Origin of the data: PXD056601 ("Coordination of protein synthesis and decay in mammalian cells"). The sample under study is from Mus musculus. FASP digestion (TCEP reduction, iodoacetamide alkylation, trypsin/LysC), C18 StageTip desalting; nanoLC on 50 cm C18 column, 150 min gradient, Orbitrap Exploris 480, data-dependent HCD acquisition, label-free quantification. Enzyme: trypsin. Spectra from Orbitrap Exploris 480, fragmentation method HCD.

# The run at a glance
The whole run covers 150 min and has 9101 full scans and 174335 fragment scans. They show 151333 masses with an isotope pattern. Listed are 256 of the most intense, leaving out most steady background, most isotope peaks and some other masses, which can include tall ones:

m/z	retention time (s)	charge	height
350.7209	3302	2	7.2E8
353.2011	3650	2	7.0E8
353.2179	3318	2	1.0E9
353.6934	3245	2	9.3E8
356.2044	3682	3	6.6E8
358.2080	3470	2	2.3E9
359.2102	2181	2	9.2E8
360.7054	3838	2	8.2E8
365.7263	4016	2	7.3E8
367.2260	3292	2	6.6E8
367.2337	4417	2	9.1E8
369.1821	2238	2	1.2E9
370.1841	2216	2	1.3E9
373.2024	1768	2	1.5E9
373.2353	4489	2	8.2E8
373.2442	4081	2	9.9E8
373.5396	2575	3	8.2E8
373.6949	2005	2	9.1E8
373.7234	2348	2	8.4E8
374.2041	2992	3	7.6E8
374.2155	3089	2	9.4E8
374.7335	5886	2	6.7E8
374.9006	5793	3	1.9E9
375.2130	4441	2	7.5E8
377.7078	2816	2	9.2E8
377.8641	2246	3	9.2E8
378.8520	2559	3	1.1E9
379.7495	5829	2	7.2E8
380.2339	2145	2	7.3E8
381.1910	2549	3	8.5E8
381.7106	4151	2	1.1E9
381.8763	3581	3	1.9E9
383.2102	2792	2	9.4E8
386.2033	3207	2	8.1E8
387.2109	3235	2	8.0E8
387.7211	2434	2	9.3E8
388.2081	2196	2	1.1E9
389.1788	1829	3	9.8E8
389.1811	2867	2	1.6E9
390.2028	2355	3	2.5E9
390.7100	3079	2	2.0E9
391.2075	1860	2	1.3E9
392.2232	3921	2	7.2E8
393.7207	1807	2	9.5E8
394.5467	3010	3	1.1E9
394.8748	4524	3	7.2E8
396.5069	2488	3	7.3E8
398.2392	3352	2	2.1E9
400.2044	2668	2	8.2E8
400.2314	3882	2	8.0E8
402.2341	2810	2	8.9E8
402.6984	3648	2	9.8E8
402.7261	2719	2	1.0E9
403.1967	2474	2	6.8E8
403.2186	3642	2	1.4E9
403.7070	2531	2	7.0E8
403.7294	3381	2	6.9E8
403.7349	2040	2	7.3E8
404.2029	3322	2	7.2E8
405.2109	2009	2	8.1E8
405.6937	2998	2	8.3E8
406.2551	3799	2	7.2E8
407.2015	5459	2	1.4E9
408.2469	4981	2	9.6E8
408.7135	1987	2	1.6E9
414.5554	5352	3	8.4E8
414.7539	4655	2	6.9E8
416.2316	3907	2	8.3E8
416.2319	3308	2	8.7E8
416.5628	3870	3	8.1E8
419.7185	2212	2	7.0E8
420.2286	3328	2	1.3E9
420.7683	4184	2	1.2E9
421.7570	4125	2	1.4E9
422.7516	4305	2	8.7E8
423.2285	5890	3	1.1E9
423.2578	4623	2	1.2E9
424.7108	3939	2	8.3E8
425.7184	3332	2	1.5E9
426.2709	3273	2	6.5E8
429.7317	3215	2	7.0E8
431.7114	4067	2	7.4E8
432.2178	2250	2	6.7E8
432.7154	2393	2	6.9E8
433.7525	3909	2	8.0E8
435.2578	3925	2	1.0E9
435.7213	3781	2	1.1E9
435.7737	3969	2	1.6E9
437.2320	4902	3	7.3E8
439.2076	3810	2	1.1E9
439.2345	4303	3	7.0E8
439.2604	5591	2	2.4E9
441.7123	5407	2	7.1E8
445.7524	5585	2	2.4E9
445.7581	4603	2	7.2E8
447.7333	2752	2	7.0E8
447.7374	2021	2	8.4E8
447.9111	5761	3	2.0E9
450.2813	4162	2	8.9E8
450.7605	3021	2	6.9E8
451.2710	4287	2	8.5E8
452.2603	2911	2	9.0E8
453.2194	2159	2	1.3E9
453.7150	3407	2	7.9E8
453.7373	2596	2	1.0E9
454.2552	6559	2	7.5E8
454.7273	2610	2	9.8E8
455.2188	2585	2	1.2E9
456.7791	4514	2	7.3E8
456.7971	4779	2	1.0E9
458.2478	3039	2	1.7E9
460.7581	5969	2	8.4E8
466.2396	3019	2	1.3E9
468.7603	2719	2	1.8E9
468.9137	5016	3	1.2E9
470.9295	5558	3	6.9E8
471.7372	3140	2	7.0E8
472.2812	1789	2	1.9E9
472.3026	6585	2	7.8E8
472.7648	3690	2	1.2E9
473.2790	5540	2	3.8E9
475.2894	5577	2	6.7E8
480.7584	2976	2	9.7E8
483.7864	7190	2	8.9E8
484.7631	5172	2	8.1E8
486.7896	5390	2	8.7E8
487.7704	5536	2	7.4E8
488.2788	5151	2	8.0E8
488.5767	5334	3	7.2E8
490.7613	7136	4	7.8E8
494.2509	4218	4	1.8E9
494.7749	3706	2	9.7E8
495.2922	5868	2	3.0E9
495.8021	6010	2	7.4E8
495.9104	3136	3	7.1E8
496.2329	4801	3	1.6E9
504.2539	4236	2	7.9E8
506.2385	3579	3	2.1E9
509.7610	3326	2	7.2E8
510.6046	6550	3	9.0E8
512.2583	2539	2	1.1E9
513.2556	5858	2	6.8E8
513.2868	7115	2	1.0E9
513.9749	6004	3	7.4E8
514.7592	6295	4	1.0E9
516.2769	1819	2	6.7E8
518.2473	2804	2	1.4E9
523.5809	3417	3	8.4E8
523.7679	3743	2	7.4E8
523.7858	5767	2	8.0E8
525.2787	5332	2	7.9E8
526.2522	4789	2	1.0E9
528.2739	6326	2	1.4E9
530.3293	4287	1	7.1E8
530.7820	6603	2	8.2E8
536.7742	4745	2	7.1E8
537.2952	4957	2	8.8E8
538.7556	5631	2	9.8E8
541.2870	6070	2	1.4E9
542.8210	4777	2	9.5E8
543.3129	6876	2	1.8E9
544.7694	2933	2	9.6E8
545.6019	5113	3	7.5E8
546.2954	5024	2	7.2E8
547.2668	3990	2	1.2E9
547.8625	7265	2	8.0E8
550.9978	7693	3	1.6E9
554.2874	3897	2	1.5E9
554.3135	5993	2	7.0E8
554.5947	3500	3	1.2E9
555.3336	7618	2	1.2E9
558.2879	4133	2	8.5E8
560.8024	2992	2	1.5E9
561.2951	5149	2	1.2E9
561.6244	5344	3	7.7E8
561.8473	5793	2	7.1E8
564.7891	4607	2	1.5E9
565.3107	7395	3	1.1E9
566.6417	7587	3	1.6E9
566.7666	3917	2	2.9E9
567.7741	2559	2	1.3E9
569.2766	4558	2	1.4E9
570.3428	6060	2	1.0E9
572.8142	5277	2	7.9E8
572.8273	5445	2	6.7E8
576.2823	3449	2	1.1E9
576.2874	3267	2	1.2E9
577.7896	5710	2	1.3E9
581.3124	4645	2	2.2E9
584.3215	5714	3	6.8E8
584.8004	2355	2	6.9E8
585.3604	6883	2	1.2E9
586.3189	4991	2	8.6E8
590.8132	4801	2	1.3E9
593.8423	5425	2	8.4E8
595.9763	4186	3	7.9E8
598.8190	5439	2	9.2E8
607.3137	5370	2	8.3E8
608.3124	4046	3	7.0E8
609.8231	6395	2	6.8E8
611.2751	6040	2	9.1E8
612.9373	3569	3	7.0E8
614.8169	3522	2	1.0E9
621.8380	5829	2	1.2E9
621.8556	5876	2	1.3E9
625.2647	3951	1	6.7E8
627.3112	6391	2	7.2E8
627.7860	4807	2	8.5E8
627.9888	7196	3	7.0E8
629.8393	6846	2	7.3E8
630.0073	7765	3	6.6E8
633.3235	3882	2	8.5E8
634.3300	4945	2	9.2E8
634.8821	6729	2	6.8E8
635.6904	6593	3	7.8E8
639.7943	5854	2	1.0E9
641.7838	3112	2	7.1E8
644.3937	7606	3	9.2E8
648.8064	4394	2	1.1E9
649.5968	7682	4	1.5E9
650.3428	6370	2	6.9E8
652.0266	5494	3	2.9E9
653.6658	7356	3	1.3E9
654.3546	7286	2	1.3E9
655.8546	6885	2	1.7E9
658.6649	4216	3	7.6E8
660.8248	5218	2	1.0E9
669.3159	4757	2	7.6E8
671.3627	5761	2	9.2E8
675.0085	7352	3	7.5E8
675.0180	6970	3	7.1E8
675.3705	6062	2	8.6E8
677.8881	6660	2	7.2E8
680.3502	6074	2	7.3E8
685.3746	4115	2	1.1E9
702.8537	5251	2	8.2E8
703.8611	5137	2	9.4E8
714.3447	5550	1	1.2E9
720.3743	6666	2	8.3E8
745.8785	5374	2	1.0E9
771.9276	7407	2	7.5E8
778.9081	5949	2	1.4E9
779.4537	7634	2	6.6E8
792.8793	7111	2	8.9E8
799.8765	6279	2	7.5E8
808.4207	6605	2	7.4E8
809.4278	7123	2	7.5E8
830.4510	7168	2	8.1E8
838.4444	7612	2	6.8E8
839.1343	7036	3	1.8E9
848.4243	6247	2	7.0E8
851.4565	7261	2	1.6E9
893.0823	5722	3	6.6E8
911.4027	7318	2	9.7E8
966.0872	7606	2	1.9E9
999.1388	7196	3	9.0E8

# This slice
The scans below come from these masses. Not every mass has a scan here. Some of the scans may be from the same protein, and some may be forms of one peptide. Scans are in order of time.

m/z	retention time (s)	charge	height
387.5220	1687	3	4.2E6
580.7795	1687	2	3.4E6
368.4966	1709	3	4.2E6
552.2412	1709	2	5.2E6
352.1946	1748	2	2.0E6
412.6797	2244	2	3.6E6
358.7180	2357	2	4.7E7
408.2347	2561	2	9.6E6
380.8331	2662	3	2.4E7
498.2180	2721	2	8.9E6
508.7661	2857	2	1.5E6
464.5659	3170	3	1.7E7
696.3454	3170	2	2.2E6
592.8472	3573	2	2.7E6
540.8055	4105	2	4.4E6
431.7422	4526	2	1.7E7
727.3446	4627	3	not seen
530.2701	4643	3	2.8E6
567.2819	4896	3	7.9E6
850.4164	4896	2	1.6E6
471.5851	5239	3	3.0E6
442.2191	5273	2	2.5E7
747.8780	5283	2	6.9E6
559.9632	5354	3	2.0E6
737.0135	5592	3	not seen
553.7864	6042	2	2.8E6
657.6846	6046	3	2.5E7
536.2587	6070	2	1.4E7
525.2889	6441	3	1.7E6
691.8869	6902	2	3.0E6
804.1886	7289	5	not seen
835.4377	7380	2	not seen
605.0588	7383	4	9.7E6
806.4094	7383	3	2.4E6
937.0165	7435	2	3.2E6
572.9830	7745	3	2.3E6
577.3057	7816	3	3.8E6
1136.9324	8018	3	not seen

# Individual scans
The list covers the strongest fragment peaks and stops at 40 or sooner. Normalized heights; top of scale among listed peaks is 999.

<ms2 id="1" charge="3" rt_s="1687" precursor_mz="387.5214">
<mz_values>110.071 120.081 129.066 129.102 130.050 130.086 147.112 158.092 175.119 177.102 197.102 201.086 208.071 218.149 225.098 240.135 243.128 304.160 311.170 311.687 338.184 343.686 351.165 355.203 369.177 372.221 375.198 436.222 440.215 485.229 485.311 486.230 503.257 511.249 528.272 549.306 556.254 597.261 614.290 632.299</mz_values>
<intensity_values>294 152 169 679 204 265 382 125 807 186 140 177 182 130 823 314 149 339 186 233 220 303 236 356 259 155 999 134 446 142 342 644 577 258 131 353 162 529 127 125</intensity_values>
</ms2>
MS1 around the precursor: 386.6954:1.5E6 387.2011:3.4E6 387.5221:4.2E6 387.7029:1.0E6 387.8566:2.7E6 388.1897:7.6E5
Interpretation: EKEAAEQAER
Match probability: 99%
Protein: SWI/SNF-related matrix-associated actin-dependent regulator of chromatin subfamily E member 1 (Smarce1, O54941)
Assignments:
y(1)-17	158.092
y(1)	175.119
internal EA	201.086
b(2)-18	240.135
y(4)-18^2+	243.128
y(2)	304.160
b(3)-18	369.177
y(3)	375.198
b(4)-18	440.215
y(4)-17	486.230
y(4)	503.257
b(5)-18	511.249
y(5)-18	614.290
y(5)	632.299
Likely co-fragmented peptide: SHIM[Oxidation]AAK (2+, m/z 387.20): y(1) 147.112, y(2) 218.149, b(2) 225.098, b(3) 338.184, y(4) 436.222, y(5) 549.306, b(5) 556.254

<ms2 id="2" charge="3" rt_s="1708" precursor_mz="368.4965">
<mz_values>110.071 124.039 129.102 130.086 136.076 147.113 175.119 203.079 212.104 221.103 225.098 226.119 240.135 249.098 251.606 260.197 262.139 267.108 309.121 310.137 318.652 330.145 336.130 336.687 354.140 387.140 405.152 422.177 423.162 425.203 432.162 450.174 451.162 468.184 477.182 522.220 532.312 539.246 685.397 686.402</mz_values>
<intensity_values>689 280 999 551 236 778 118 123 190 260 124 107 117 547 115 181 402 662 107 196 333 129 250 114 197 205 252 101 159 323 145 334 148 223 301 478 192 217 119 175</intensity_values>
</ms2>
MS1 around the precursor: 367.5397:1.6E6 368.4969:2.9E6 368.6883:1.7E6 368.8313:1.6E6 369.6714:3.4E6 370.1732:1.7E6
Interpretation: EHSNPNYDK
Match probability: 99%
Protein: Cytoplasmic dynein 1 heavy chain 1 (Dync1h1, Q9JHU4)
Assignments:
imm. H	110.071
y(1)-18	129.102
y(1)-17	130.086
imm. Y	136.076
y(1)	147.113
internal NP	212.104
internal HS	225.098
b(2)-18	249.098
y(2)	262.139
b(2)	267.108
y(5)-17^2+	310.137
y(5)^2+	318.652
b(3)-18	336.130
b(3)	354.140
y(3)	425.203
b(4)-18	450.174
b(4)	468.184
y(4)-17	522.220
y(4)	539.246

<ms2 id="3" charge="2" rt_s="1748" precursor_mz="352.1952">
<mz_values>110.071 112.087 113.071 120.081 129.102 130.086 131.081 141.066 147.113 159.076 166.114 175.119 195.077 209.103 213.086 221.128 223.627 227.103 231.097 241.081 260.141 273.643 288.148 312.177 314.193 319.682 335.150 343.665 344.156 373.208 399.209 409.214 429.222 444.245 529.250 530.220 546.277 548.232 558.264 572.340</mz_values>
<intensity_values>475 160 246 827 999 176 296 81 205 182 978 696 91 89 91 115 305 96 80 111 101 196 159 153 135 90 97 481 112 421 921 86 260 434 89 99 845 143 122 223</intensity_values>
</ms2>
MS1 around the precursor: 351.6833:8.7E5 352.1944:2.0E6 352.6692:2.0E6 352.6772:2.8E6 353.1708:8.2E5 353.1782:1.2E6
Interpretation: unassigned

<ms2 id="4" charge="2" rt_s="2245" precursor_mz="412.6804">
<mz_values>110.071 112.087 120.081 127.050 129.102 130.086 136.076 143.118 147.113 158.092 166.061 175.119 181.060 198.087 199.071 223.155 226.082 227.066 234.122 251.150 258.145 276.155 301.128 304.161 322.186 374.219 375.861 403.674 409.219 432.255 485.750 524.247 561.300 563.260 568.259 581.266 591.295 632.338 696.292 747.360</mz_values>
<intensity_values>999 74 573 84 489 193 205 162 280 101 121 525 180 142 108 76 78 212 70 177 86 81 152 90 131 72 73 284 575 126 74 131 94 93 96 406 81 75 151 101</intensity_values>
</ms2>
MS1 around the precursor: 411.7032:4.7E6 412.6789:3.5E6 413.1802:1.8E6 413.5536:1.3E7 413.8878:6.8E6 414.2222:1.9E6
Interpretation: QDGDSFR
Match probability: 99%
Protein: Cytoplasmic dynein 1 heavy chain 1 (Dync1h1, Q9JHU4)
Assignments:
imm. R-17	112.087
imm. F	120.081
y(1)-17	158.092
y(1)	175.119
b(2)-18	226.082
b(2)-17	227.066
y(2)	322.186
precursor-18^2+	403.674
y(3)	409.219
y(4)	524.247
y(5)-18	563.260
y(5)	581.266
y(6)	696.292
Likely co-fragmented peptide: LHQLDAEKER (3+, m/z 413.55): b(2) 251.150, y(2) 304.161, y(3) 432.255, y(4) 561.300, y(5) 632.338, y(6) 747.360

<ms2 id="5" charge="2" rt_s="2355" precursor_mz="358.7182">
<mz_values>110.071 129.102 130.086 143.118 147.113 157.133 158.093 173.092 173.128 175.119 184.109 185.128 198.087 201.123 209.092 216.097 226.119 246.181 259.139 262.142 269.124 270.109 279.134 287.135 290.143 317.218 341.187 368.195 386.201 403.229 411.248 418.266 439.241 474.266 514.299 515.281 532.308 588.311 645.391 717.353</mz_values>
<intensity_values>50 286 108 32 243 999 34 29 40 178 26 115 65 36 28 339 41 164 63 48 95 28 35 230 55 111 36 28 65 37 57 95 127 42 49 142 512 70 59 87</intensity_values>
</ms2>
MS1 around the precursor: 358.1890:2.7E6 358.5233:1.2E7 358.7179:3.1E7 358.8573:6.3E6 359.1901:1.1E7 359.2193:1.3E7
Interpretation: AINTAVK
Match probability: 99%
Protein: Cytoplasmic dynein 1 heavy chain 1 (Dync1h1, Q9JHU4)
Assignments:
y(1)-18	129.102
y(1)-17	130.086
y(1)	147.113
a(2)	157.133
internal TA	173.092
b(2)	185.128
internal NT-18	198.087
y(4)-17^2+	201.123
internal NT	216.097
y(2)	246.181
internal NTA-18	269.124
internal NTA	287.135
y(3)	317.218
internal NTAV	386.201
y(4)	418.266
y(5)-18	514.299
y(5)-17	515.281
y(5)	532.308
y(6)	645.391
Likely co-fragmented peptide: LDKENAIDR (3+, m/z 358.52): y(1) 175.119, y(2) 290.143, y(3) 403.229, y(4) 474.266, y(5) 588.311, y(6) 717.353

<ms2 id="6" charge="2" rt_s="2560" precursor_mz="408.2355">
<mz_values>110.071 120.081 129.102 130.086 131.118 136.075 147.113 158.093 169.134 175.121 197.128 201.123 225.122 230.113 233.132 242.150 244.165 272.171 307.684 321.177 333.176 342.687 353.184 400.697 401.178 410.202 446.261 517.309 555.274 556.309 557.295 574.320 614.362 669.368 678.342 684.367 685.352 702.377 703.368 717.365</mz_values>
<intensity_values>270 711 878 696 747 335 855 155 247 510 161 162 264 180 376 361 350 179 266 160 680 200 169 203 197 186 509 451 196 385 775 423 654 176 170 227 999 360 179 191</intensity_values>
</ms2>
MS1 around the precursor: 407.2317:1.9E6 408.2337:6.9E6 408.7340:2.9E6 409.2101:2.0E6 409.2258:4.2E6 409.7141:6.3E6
Interpretation: LQQLGEK
Match probability: 99%
Protein: Tether containing UBX domain for GLUT4 (Aspscr1, Q8VBT9)
Assignments:
y(1)-18	129.102
y(1)-17	130.086
y(1)	147.113
b(2)-17	225.122
b(2)	242.150
y(3)	333.176
y(6)-18^2+	342.687
b(3)-17	353.184
y(4)	446.261
y(5)-18	556.309
y(5)-17	557.295
y(5)	574.320
y(6)-18	684.367
y(6)-17	685.352
y(6)	702.377

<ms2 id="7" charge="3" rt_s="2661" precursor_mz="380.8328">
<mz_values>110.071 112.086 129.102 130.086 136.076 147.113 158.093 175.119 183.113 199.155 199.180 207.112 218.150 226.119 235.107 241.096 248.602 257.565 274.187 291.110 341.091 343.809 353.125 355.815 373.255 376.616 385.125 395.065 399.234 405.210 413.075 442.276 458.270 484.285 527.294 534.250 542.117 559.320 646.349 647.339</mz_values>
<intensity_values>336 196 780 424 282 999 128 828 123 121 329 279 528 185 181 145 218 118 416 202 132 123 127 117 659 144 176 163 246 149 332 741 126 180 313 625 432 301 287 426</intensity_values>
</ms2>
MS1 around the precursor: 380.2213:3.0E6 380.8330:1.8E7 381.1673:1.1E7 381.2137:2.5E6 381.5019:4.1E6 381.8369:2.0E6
Interpretation: KDDEVQVVR with an iron(III) ion in place of three protons (+52.911 Da); the site is not settled
Match probability: 40%
Protein: Large ribosomal subunit protein uL24 (Rpl26, P61255), if the peptide is right
Assignments:
imm. R-17	112.086
y(1)-17	158.093
y(1)	175.119
y(2)	274.187
y(3)	373.255
y(4)-17	484.285

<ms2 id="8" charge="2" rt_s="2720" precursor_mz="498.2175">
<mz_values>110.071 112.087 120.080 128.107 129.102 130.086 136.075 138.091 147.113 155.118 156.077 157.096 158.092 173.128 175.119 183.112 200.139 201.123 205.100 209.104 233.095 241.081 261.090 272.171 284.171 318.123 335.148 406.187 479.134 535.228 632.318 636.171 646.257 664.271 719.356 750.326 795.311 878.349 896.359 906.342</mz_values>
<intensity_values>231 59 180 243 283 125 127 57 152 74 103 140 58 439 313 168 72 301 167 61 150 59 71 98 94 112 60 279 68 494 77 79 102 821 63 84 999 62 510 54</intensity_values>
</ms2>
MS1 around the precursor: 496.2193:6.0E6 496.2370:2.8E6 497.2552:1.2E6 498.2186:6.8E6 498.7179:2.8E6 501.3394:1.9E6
Interpretation: VTMEEAC[Carbamidomethyl]R
Match probability: 99%
Protein: Choline-phosphate cytidylyltransferase A (Pcyt1a, P49586)
Assignments:
imm. R-17	112.087
y(1)-17	158.092
a(2)	173.128
y(1)	175.119
b(2)-18	183.112
b(2)	201.123
internal TM-28	205.100
internal TM	233.095
internal ME	261.090
y(2)-17	318.123
y(2)	335.148
y(3)	406.187
y(4)	535.228
y(5)-18	646.257
y(5)	664.271
y(6)	795.311
y(7)-18	878.349
y(7)	896.359

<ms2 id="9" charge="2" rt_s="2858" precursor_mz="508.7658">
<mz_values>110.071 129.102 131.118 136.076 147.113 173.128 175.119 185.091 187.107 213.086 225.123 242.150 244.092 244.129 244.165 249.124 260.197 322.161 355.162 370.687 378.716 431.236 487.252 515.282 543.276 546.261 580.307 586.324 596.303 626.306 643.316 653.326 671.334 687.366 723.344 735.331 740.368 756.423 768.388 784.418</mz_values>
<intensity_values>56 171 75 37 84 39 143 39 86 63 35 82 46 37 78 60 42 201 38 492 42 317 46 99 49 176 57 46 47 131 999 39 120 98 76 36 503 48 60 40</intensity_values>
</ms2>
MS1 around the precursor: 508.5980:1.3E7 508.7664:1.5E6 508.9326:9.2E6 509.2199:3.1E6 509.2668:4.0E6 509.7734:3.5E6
Interpretation: ETVTVENPK
Match probability: 90%
Protein: CBP80/20-dependent translation initiation factor (Ctif, Q6PEE2)
Assignments:
y(1)-18	129.102
y(1)	147.113
b(2)-18	213.086
y(4)^2+	244.129
y(2)	244.165
y(4)	487.252
y(5)	586.324
y(6)	687.366

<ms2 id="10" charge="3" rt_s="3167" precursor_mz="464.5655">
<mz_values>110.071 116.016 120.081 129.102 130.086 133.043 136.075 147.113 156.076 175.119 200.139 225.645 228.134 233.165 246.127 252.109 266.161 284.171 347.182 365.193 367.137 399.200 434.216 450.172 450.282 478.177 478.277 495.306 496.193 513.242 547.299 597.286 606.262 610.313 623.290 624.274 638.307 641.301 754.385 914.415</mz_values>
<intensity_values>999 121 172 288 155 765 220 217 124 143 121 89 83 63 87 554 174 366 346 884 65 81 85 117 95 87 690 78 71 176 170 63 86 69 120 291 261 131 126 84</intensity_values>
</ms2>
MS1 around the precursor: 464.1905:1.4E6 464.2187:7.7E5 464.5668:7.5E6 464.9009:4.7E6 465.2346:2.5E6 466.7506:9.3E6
Interpretation: HNIIC[Carbamidomethyl]LQNDHK
Match probability: 99%
Protein: 26S proteasome non-ATPase regulatory subunit 9 (Psmd9, Q9CR00)
Assignments:
imm. H	110.071
y(1)-18	129.102
y(1)-17	130.086
imm. C(cam)	133.043
y(1)	147.113
internal NI-28	200.139
internal NI	228.134
b(2)	252.109
y(2)-18	266.161
y(2)	284.171
b(3)-18	347.182
b(3)	365.193
internal NDH	367.137
y(3)	399.200
a(4)	450.282
b(4)	478.277
y(4)	513.242
a(5)	610.313
b(10)^2+	623.290
y(5)-17	624.274
b(5)	638.307
y(5)	641.301
y(6)	754.385
y(7)	914.415

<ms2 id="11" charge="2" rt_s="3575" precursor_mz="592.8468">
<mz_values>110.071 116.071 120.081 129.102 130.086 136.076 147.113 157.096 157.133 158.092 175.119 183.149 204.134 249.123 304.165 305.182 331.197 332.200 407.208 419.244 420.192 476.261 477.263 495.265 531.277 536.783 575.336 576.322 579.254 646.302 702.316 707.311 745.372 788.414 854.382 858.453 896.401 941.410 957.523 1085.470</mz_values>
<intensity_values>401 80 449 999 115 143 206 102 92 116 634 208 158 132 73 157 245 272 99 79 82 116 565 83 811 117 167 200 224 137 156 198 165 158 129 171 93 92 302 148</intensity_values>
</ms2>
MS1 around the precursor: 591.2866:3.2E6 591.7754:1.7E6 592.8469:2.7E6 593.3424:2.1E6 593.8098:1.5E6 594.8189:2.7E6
Interpretation: KVAKQVAESPK
Match probability: 30%
Protein: Zinc fingers and homeoboxes protein 2 (Zhx2, Q8C0C0), if the peptide is right
Assignments:
y(1)-18	129.102
y(1)-17	130.086
y(1)	147.113
y(3)	331.197
b(8)-17^2+	419.244
y(5)	531.277
y(9)	957.523

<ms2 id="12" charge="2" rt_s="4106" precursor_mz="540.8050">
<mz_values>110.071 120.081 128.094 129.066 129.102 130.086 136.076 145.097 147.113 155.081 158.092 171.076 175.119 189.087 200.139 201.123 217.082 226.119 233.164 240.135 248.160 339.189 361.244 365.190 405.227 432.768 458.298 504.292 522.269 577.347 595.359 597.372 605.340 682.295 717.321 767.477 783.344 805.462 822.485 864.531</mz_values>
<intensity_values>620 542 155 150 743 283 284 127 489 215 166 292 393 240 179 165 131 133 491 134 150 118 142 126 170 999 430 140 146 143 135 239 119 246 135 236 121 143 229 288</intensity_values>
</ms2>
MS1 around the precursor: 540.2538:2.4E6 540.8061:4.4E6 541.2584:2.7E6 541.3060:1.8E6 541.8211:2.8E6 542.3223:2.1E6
Interpretation: TDPGIHVTLK
Match probability: 99%
Protein: Collagen alpha-2(V) chain (Col5a2, Q3U962)
Assignments:
imm. H	110.071
y(1)-18	129.102
y(1)-17	130.086
y(1)	147.113
a(2)	189.087
b(2)	217.082
y(3)	361.244
y(8)^2+	432.768
internal PGIHV	504.292
y(5)	597.372
internal PGIHVT	605.340
y(7)	767.477
y(8)	864.531

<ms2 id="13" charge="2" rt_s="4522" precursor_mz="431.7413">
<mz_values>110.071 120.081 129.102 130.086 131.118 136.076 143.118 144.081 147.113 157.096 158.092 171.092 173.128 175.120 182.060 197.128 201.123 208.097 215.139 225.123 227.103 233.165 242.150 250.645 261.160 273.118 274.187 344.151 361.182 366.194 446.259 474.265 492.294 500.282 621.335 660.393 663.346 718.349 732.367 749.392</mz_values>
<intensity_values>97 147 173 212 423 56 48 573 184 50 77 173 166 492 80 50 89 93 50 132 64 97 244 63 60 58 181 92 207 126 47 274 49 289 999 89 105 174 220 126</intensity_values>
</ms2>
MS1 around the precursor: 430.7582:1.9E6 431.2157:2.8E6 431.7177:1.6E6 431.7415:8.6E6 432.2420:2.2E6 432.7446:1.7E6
Interpretation: LQFIADR
Match probability: 99%
Protein: COP9 signalosome complex subunit 1 (Gps1, Q99LD4)
Assignments:
imm. F	120.081
y(1)-17	158.092
y(1)	175.120
b(2)-17	225.123
internal FI-28	233.165
b(2)	242.150
internal FI	261.160
y(2)-17	273.118
y(3)	361.182
y(6)-18^2+	366.194
y(4)	474.265
y(5)	621.335
y(6)-17	732.367
y(6)	749.392

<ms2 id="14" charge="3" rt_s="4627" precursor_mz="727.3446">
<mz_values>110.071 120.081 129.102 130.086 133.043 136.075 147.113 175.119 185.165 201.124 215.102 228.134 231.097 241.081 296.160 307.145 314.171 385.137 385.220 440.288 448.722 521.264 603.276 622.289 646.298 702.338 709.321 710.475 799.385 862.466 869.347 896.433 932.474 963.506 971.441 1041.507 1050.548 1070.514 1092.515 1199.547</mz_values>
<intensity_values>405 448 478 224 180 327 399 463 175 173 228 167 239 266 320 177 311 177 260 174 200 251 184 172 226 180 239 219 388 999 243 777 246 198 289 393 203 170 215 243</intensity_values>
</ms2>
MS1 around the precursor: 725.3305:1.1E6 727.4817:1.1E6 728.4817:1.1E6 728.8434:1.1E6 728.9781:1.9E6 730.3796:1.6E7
Interpretation: [Acetyl]-ATVEPETTPTTNPPPAEEEK
Match probability: 90%
Protein: Eukaryotic translation initiation factor 4E (Eif4e, P63073)
Assignments:
y(1)-18	129.102
y(1)-17	130.086
y(1)	147.113
b(2)	215.102
b(3)-18	296.160
b(3)	314.171
y(8)^2+	448.722
y(6)	702.338
y(7)	799.385
y(8)	896.433
Likely co-fragmented peptide: VLNDRDEEVELC[Carbamidomethyl]SSVEC[Carbamidomethyl]K (3+, m/z 727.66): y(2) 307.145, y(5) 622.289, y(6) 709.321, y(7) 869.347, b(8) 971.441, b(9) 1070.514, b(10) 1199.547

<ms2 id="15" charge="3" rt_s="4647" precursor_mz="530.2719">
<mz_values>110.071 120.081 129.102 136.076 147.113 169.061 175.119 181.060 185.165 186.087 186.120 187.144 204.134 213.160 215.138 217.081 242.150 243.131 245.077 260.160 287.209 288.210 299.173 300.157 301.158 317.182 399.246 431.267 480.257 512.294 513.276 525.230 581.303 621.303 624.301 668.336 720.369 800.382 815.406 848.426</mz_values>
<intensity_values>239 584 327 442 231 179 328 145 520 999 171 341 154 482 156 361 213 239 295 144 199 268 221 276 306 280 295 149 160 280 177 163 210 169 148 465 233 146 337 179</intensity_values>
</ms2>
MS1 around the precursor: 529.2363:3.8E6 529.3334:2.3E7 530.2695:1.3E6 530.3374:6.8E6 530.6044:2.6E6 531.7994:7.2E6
Interpretation: QDLADVVQVC[Carbamidomethyl]EGKK
Match probability: 90%
Protein: Cytoplasmic dynein 1 heavy chain 1 (Dync1h1, Q9JHU4)
Assignments:
y(1)-18	129.102
y(1)	147.113
b(5)-18	525.230
y(10)^2+	581.303
y(5)	621.303
b(6)-18	624.301
y(6)	720.369
y(7)	848.426

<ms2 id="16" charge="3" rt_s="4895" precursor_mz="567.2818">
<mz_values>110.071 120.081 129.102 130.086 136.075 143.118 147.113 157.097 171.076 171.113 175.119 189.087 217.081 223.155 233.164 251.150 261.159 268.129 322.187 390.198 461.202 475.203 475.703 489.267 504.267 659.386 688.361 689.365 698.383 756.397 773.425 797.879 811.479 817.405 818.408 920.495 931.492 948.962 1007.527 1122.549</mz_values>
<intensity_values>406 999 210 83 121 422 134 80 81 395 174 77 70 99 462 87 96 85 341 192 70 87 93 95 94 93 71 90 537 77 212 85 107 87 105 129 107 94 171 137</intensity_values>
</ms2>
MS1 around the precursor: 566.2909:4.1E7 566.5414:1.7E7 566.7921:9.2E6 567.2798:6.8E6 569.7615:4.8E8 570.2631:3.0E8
Interpretation: FLESTDSFNNELKR
Match probability: 99%
Protein: SWI/SNF-related matrix-associated actin-dependent regulator of chromatin subfamily E member 1 (Smarce1, O54941)
Assignments:
imm. F	120.081
y(1)	175.119
a(2)	233.164
b(2)	261.159
b(3)	390.198
y(8)^2+	504.267
y(5)	659.386
y(6)-17	756.397
y(6)	773.425
y(7)	920.495
y(8)	1007.527
y(9)	1122.549

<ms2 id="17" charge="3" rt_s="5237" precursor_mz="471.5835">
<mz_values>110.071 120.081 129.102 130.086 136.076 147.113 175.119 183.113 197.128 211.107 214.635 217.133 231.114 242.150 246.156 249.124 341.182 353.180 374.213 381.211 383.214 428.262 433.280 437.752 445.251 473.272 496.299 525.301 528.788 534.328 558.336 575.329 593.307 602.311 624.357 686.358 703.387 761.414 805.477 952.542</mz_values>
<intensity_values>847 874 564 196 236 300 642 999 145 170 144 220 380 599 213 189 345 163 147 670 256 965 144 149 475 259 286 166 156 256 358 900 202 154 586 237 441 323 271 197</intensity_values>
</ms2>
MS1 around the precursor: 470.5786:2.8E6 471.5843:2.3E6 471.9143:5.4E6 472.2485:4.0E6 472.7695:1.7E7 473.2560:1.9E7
Interpretation: QVEE[Dehydrated]ALHQLHAR
Match probability: 85%
Protein: 26S proteasome non-ATPase regulatory subunit 9 (Psmd9, Q9CR00)
Assignments:
imm. H	110.071
y(1)	175.119
b(2)-17	211.107
y(2)	246.156
y(6)^2+	381.211
y(3)	383.214
y(7)^2+	437.752
y(8)^2+	473.272
y(4)	496.299
y(9)^2+	528.788
y(10)^2+	593.307
y(5)	624.357
y(6)	761.414

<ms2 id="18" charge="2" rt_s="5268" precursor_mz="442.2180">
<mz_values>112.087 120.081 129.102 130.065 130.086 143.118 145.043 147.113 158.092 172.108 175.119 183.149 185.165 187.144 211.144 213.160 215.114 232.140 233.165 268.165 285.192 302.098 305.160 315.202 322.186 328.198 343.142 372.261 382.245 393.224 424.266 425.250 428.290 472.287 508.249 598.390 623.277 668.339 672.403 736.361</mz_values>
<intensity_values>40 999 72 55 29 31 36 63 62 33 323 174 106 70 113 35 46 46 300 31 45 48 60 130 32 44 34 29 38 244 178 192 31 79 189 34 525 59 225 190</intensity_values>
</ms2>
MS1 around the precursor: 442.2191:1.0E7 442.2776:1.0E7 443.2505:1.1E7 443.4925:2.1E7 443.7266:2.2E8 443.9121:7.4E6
Interpretation: FLDDAFR
Match probability: 99%
Protein: Cytoplasmic dynein 1 heavy chain 1 (Dync1h1, Q9JHU4) (or a close relative)
Assignments:
imm. R-17	112.087
imm. F	120.081
y(1)-17	158.092
y(1)	175.119
a(2)	233.165
internal DDA	302.098
y(2)-17	305.160
y(2)	322.186
y(3)	393.224
y(4)	508.249
y(5)	623.277
y(6)	736.361

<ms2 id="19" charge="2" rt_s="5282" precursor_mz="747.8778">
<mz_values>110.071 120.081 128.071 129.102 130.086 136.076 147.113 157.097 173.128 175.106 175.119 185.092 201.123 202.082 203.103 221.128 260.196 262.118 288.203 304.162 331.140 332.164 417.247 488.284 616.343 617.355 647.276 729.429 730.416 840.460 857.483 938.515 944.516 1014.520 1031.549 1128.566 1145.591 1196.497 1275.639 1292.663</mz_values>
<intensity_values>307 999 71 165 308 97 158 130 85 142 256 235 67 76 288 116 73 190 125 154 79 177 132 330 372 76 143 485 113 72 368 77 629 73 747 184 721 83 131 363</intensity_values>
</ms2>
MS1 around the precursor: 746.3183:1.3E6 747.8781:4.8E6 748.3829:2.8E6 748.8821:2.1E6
Interpretation: TTFNSSQLQALER
Match probability: 99%
Protein: Paired mesoderm homeobox protein 1 (Prrx1, P63013) (or a close relative)
Assignments:
imm. F	120.081
a(2)	175.106
y(1)	175.119
b(2)-18	185.092
internal NS	202.082
b(2)	203.103
internal FN	262.118
y(2)	304.162
b(3)-18	332.164
y(3)	417.247
y(4)	488.284
y(5)	616.343
y(6)	729.429
y(7)-17	840.460
y(7)	857.483
y(8)	944.516
y(9)-17	1014.520
y(9)	1031.549
y(10)-17	1128.566
y(10)	1145.591
y(11)-17	1275.639
y(11)	1292.663

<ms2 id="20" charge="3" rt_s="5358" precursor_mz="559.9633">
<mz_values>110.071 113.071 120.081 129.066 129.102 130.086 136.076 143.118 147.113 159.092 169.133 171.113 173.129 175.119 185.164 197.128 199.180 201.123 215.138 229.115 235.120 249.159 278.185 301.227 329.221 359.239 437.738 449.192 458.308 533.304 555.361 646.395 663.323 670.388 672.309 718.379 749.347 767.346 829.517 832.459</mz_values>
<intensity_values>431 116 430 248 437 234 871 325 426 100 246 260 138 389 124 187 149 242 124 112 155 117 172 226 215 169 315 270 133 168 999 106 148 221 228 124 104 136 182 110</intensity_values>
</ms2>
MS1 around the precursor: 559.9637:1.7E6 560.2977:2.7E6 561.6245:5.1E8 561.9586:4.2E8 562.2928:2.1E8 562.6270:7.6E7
Interpretation: GMPHSLSGLQDPVIAR
Match probability: 90%
Protein: Kinase D-interacting substrate of 220 kDa (Kidins220, E9Q9B7)
Assignments:
imm. H	110.071
y(1)	175.119
y(5)^2+	278.185
y(3)	359.239
y(4)	458.308
y(5)	555.361
y(6)	670.388
b(8)	767.346

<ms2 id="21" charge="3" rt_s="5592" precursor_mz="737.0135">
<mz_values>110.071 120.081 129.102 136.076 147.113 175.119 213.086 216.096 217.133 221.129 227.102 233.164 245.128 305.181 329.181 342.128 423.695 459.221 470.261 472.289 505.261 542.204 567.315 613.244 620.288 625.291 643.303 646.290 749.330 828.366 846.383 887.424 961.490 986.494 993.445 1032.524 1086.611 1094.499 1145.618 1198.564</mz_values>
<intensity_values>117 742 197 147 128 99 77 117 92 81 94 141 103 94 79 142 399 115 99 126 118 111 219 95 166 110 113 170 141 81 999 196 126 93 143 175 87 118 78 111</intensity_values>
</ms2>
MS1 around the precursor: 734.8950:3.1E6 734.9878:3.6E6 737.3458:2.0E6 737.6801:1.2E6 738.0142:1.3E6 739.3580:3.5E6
Interpretation: DKNTPSPFVETFPEDAEASK
Match probability: 99%
Protein: Glutamate--cysteine ligase catalytic subunit (Gclc, P97494)
Assignments:
imm. F	120.081
y(1)-18	129.102
y(1)	147.113
internal PF-28	217.133
b(2)-17	227.102
internal PF	245.128
y(3)	305.181
internal PED	342.128
y(8)^2+	423.695
b(4)	459.221
y(5)	505.261
internal PEDAEA	613.244
y(6)	620.288
b(6)-18	625.291
b(6)	643.303
y(7)	749.330
y(8)-18	828.366
y(8)	846.383
b(8)	887.424
b(9)	986.494
y(9)	993.445
y(10)	1094.499
b(11)-18	1198.564
Likely co-fragmented peptide: SGALLAC[Carbamidomethyl]GIVNSGVR (2+, m/z 737.40): y(1) 175.119, b(3) 216.096, b(4) 329.181, y(9) 961.490, y(10) 1032.524

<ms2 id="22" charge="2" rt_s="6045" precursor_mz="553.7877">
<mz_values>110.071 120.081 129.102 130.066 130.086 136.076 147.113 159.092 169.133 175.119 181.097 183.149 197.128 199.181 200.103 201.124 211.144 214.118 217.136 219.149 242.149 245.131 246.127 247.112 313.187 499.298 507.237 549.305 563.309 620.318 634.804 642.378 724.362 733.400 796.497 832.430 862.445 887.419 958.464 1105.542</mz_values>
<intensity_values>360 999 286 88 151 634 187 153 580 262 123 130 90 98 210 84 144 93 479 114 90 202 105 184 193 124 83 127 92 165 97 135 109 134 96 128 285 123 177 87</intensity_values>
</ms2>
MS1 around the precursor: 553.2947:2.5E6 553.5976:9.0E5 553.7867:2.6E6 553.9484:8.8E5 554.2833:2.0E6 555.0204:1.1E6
Interpretation: LMEILNSMR
Match probability: 99%
Protein: a variant or close relative of CBP80/20-dependent translation initiation factor (Ctif, Q6PEE2)
Assignments:
y(1)	175.119
a(2)	217.136
b(2)	245.131
y(4)	507.237
y(5)	620.318
y(6)	733.400
y(7)	862.445

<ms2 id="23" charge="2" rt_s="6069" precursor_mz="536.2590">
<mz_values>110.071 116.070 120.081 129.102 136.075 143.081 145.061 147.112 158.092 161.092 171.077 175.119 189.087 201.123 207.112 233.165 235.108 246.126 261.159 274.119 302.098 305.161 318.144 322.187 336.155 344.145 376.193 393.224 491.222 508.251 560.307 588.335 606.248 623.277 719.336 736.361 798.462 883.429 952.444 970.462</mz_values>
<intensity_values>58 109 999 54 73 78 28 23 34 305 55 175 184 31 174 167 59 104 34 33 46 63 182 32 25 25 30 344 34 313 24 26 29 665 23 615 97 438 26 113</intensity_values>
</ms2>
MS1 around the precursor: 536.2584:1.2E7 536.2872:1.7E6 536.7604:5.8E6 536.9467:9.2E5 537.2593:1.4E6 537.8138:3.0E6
Compared with scan 18, the neutral mass is about 188.08 Da heavier. Shared peaks include scan 18's y(1), y(2), y(3), y(4), y(5) and y(6).
Interpretation: TSFLDDAFR
Match probability: 99%
Protein: Cytoplasmic dynein 1 heavy chain 1 (Dync1h1, Q9JHU4)
Assignments:
imm. F	120.081
y(1)-17	158.092
a(2)	161.092
b(2)-18	171.077
y(1)	175.119
b(2)	189.087
internal SF-28	207.112
internal FL-28	233.165
internal SF	235.108
internal FL	261.159
internal DDA	302.098
y(2)-17	305.161
b(3)-18	318.144
y(2)	322.187
b(3)	336.155
internal LDD	344.145
y(3)-17	376.193
y(3)	393.224
y(4)-17	491.222
y(4)	508.251
y(5)-17	606.248
y(5)	623.277
y(6)-17	719.336
y(6)	736.361
y(7)	883.429
y(8)-18	952.444
y(8)	970.462

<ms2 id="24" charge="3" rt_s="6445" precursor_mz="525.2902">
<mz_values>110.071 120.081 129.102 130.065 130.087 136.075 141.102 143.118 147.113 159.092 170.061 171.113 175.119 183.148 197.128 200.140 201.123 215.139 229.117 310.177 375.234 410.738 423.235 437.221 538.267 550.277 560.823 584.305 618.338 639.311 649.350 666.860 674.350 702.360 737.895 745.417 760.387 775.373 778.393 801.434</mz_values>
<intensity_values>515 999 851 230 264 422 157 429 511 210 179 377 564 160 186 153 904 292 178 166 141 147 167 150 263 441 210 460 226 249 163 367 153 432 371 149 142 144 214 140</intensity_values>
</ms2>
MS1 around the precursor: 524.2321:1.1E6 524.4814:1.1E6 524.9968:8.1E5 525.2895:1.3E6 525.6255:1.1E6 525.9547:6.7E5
Interpretation: VAAPDVVVPTLDTVR with a sodium ion in place of a proton (+21.982 Da) (unlocalised)
Match probability: 90%
Protein: Cytoplasmic dynein 1 heavy chain 1 (Dync1h1, Q9JHU4)
Assignments:
a(2)	143.118
b(2)	171.113
y(1)	175.119
y(3)	375.234
y(11)^2+	618.338
y(12)^2+	666.860
b(7)	674.350
y(14)^2+	737.895

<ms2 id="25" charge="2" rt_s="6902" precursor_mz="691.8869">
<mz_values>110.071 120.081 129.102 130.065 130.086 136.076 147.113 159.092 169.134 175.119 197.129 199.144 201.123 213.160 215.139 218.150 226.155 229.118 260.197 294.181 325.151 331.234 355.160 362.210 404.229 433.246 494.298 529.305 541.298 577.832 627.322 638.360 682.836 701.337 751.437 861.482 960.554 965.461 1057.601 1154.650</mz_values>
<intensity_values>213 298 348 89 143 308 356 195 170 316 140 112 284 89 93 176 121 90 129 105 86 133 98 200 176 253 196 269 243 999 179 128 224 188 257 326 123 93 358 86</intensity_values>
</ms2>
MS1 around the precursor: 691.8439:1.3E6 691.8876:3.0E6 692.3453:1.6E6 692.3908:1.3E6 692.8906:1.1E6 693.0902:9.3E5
Interpretation: DLPPVSGSIIWAK
Match probability: 99%
Protein: Cytoplasmic dynein 1 heavy chain 1 (Dync1h1, Q9JHU4)
Assignments:
y(1)-18	129.102
y(1)-17	130.086
y(1)	147.113
imm. W	159.092
internal PV-28	169.134
internal PV	197.129
a(2)	201.123
y(2)	218.150
b(2)	229.118
internal PPV	294.181
y(3)	404.229
y(10)^2+	529.305
internal PVSGSI	541.298
y(11)^2+	577.832
y(8)	861.482
y(9)	960.554
y(10)	1057.601
y(11)	1154.650

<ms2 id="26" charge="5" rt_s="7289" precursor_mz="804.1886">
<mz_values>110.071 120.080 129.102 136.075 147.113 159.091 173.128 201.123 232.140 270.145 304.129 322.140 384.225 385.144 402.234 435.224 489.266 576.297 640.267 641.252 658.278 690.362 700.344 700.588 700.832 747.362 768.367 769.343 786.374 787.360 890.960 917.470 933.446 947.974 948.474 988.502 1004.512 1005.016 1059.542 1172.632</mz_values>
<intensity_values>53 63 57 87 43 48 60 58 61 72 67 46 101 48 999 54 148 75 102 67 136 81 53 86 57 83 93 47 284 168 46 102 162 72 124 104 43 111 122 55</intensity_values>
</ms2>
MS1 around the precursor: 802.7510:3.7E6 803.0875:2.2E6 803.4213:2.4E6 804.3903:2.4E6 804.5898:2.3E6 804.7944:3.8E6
Interpretation: LDGSEVGYWVLPPSQDQPLVEANHLLHESDTDKDGR
Match probability: 60%
Protein: Reticulocalbin-3 (Rcn3, Q8BH97), if the peptide is right
Assignments:
imm. H	110.071
imm. Y	136.075
y(4)^3+	159.091
a(2)	201.123
y(2)	232.140
y(25)^3+	933.446

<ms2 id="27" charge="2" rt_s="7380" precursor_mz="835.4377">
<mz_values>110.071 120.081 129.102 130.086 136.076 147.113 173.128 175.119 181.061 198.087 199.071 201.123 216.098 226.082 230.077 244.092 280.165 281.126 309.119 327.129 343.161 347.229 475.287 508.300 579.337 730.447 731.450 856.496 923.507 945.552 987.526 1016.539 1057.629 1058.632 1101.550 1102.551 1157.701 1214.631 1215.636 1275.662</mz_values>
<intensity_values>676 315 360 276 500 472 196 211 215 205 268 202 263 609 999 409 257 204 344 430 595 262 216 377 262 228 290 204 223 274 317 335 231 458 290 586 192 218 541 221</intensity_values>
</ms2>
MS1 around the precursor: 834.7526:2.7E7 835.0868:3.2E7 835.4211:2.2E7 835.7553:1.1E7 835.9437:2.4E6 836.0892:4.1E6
Interpretation: DNLLLDMYLAPHVR
Match probability: 99%
Protein: COP9 signalosome complex subunit 1 (Gps1, Q99LD4)
Assignments:
imm. H	110.071
imm. Y	136.076
y(1)	175.119
b(2)	230.077
b(3)	343.161
y(4)	508.300
y(5)	579.337
y(9)	1101.550
y(10)	1214.631

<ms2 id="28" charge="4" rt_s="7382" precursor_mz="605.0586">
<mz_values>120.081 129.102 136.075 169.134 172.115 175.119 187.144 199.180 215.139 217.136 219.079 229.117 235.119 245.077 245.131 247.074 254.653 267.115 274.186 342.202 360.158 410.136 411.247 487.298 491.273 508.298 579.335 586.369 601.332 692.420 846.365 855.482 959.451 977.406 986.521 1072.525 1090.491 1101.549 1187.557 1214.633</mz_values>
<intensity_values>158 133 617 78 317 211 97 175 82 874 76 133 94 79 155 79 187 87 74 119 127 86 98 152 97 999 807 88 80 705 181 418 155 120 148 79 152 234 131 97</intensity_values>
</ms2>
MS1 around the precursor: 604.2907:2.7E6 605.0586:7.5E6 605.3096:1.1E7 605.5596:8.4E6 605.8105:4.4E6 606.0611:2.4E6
Against scan 27, this peptide measures about 747.34 Da heavier. Recurring here: scan 27's y(1), y(4), y(5), y(9) and y(10). Moved by the same mass: scan 27's b(2) to 977.406 (b(8) here), b(3) to 1090.491 (b(9) here).
Interpretation: MLDEMKDNLLLDMYLAPHVR
Match probability: 99%
Protein: COP9 signalosome complex subunit 1 (Gps1, Q99LD4)
Assignments:
imm. Y	136.075
y(1)	175.119
a(2)	217.136
internal DM-28	219.079
internal LD	229.117
internal PH	235.119
internal DE	245.077
b(2)	245.131
internal DM	247.074
y(4)^2+	254.653
y(2)	274.186
internal LLD	342.202
b(3)	360.158
internal DMY	410.136
y(3)	411.247
y(4)-17	491.273
y(4)	508.298
y(5)	579.335
y(6)	692.420
y(7)	855.482
b(8)	977.406
y(8)	986.521
b(9)	1090.491
y(9)	1101.549
y(10)	1214.633

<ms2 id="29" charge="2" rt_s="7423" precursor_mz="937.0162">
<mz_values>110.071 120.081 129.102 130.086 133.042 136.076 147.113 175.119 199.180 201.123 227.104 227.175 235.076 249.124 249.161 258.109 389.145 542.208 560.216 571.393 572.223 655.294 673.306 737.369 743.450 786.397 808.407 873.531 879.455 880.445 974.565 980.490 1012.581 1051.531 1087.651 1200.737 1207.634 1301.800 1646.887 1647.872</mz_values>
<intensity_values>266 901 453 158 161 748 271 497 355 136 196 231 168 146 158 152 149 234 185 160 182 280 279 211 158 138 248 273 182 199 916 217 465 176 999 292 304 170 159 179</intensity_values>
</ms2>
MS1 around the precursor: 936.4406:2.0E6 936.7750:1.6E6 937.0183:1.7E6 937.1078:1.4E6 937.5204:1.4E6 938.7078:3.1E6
Interpretation: ILDDDTIITTLENLKR
Match probability: 90%
Protein: Cytoplasmic dynein 1 heavy chain 1 (Dync1h1, Q9JHU4)
Assignments:
y(1)	175.119
a(2)	199.180
b(2)	227.175
b(6)-18	655.294
b(6)	673.306
b(7)	786.397
y(7)	873.531
y(8)	974.565
y(9)	1087.651
y(10)	1200.737
y(11)	1301.800
y(14)	1646.887
Likely co-fragmented peptide: EKLC[Carbamidomethyl]YVALDFEQEMATAASSSSLEK (3+, m/z 936.44): y(1) 147.113, y(7) 737.369, y(8) 808.407, y(10) 980.490, y(11) 1051.531

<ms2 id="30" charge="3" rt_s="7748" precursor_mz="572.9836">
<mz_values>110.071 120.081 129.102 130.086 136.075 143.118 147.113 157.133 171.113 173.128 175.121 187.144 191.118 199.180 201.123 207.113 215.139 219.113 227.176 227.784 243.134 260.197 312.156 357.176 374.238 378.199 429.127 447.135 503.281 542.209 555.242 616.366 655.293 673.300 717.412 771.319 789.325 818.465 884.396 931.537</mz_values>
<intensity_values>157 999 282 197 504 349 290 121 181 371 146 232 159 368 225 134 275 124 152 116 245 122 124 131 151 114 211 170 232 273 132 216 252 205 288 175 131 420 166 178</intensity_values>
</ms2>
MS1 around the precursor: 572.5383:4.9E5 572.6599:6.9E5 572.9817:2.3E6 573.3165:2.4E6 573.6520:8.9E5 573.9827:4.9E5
Against scan 29, this peptide measures about 156.09 Da lighter. Recurring here: that scan's b(2) and b(6). Moved by the same mass: scan 29's y(8) to 818.465 (y(7) here).
Interpretation: ILDDDTIITTLENLK
Match probability: 90%
Protein: Cytoplasmic dynein 1 heavy chain 1 (Dync1h1, Q9JHU4)
Assignments:
y(1)-18	129.102
y(1)-17	130.086
y(1)	147.113
a(2)	199.180
b(2)	227.176
y(2)	260.197
internal LEN	357.176
y(3)	374.238
internal DDDT	447.135
y(4)	503.281
y(5)	616.366
b(6)-18	655.293
b(6)	673.300
y(6)	717.412
y(7)	818.465
y(8)	931.537

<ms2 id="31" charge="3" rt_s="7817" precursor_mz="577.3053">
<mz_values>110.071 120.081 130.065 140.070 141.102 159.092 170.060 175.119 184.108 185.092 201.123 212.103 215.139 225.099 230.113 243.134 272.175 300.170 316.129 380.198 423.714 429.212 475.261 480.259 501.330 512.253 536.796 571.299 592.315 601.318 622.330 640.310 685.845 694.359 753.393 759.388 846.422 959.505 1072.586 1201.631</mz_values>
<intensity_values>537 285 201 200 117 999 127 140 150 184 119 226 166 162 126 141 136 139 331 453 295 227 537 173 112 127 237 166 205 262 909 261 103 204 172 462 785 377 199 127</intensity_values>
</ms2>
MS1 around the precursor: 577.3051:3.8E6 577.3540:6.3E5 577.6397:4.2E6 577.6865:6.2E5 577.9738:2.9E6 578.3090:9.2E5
Interpretation: QTLWELLSHFAQTR
Match probability: 99%
Protein: Tether containing UBX domain for GLUT4 (Aspscr1, Q8VBT9)
Assignments:
imm. H	110.071
imm. F	120.081
imm. W	159.092
y(1)	175.119
internal LS	201.123
b(2)-18	212.103
internal TL	215.139
internal SH	225.099
b(2)	230.113
internal EL	243.134
internal LW-28	272.175
internal LW	300.170
internal WE	316.129
y(6)^2+	380.198
y(7)^2+	423.714
internal LWE	429.212
y(4)	475.261
y(8)^2+	480.259
b(4)-17	512.253
y(9)^2+	536.796
precursor-18^3+	571.299
y(10)-18^2+	592.315
y(10)^2+	601.318
y(5)	622.330
b(5)-18	640.310
y(11)-17^2+	685.845
y(11)^2+	694.359
b(6)-18	753.393
y(6)	759.388
y(7)	846.422
y(8)	959.505
y(9)	1072.586
y(10)	1201.631

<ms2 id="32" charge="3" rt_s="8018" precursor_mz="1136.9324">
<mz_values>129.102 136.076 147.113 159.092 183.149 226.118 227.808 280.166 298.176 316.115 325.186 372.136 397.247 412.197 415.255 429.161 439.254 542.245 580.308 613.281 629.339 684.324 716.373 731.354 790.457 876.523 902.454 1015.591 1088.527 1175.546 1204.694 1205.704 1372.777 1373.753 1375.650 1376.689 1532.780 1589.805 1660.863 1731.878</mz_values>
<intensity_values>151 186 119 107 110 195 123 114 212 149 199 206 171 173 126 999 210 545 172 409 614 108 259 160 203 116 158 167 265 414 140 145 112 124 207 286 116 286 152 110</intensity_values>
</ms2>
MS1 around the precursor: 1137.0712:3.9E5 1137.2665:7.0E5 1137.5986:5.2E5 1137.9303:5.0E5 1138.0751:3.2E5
Interpretation: ITTVPLPTAPNVPIIDYEVSISGEWSPWQAK
Match probability: 90%
Protein: Cytoplasmic dynein 1 heavy chain 1 (Dync1h1, Q9JHU4)
Assignments:
y(1)-18	129.102
imm. Y	136.076
y(1)	147.113
imm. W	159.092
b(3)-18	298.176
b(4)-18	397.247
internal PWQ	412.197
b(4)	415.255
internal PIID	439.254
internal PTAPNV	580.308
y(5)	629.339
y(6)	716.373
b(9)-18	876.523
y(7)	902.454
y(9)	1088.527
y(10)	1175.546
b(12)	1204.694
b(12) isotope	1205.704
y(12)	1375.650

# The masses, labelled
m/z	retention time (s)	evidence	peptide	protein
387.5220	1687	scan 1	EKEAAEQAER	Smarce1
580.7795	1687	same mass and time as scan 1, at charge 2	EKEAAEQAER	Smarce1
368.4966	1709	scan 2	EHSNPNYDK	Dync1h1
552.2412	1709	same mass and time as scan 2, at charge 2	EHSNPNYDK	Dync1h1
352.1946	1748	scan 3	no label	-
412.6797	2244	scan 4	QDGDSFR	Dync1h1
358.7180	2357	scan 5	AINTAVK	Dync1h1
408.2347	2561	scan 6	LQQLGEK	Aspscr1
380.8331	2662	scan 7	KDDEVQVVR with an iron(III) ion in place of three protons (+52.911 Da); the site is not settled (only a guess)	Rpl26, if the peptide is right
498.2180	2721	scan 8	VTMEEAC[Carbamidomethyl]R	Pcyt1a
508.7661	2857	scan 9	ETVTVENPK	Ctif
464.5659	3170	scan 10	HNIIC[Carbamidomethyl]LQNDHK	Psmd9
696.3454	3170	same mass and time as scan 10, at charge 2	HNIIC[Carbamidomethyl]LQNDHK	Psmd9
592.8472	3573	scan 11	KVAKQVAESPK (only a guess)	Zhx2, if the peptide is right
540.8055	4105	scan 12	TDPGIHVTLK	Col5a2
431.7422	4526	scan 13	LQFIADR	Gps1
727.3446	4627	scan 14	[Acetyl]-ATVEPETTPTTNPPPAEEEK	Eif4e
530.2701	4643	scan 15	QDLADVVQVC[Carbamidomethyl]EGKK	Dync1h1
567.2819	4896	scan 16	FLESTDSFNNELKR	Smarce1
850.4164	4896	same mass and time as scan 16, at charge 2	FLESTDSFNNELKR	Smarce1
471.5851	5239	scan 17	QVEE[Dehydrated]ALHQLHAR	Psmd9
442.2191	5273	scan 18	FLDDAFR	Dync1h1 (or a close relative)
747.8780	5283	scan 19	TTFNSSQLQALER	Prrx1 (or a close relative)
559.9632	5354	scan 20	GMPHSLSGLQDPVIAR	Kidins220
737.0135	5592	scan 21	DKNTPSPFVETFPEDAEASK	Gclc
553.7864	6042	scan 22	LMEILNSMR	a variant or close relative of Ctif
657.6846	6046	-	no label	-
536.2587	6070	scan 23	TSFLDDAFR	Dync1h1
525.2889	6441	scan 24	VAAPDVVVPTLDTVR with a sodium ion in place of a proton (+21.982 Da) (unlocalised)	Dync1h1
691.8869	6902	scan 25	DLPPVSGSIIWAK	Dync1h1
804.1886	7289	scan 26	LDGSEVGYWVLPPSQDQPLVEANHLLHESDTDKDGR (uncertain)	Rcn3, if the peptide is right
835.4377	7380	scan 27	DNLLLDMYLAPHVR	Gps1
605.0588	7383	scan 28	MLDEMKDNLLLDMYLAPHVR	Gps1
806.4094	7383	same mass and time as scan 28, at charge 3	MLDEMKDNLLLDMYLAPHVR	Gps1
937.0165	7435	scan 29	ILDDDTIITTLENLKR	Dync1h1
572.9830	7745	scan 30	ILDDDTIITTLENLK	Dync1h1
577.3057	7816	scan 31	QTLWELLSHFAQTR	Aspscr1
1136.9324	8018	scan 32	ITTVPLPTAPNVPIIDYEVSISGEWSPWQAK	Dync1h1

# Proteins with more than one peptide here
- Scans 1 and 16: 2 peptides of SWI/SNF-related matrix-associated actin-dependent regulator of chromatin subfamily E member 1 (Smarce1, O54941). These scans cover residues 259-272 and 304-313 of its 411 residues.
- Scans 2, 4, 5, 15, 18, 23, 24, 25, 29, 30 and 32: 11 peptides of Cytoplasmic dynein 1 heavy chain 1 (Dync1h1, Q9JHU4). These scans cover residues 638-650, 682-688, 1982-1990, 2519-2549, 2560-2574, 3610-3618, 3758-3773, 4081-4087 and 4427-4440 of its 4644 residues. 1 of the peptides could also come from a close relative.
- Scans 6 and 31: 2 peptides of Tether containing UBX domain for GLUT4 (Aspscr1, Q8VBT9). These scans cover residues 112-125 and 128-134 of its 550 residues.
- Scans 9 and 22: 2 peptides of CBP80/20-dependent translation initiation factor (Ctif, Q6PEE2) or of its close relatives.
- Scans 10 and 17: 2 peptides of 26S proteasome non-ATPase regulatory subunit 9 (Psmd9, Q9CR00). These scans cover residues 77-87 and 92-103 of its 222 residues.
- Scans 13, 27 and 28: 3 peptides of COP9 signalosome complex subunit 1 (Gps1, Q99LD4). These scans cover residues 44-50 and 324-343 of its 471 residues.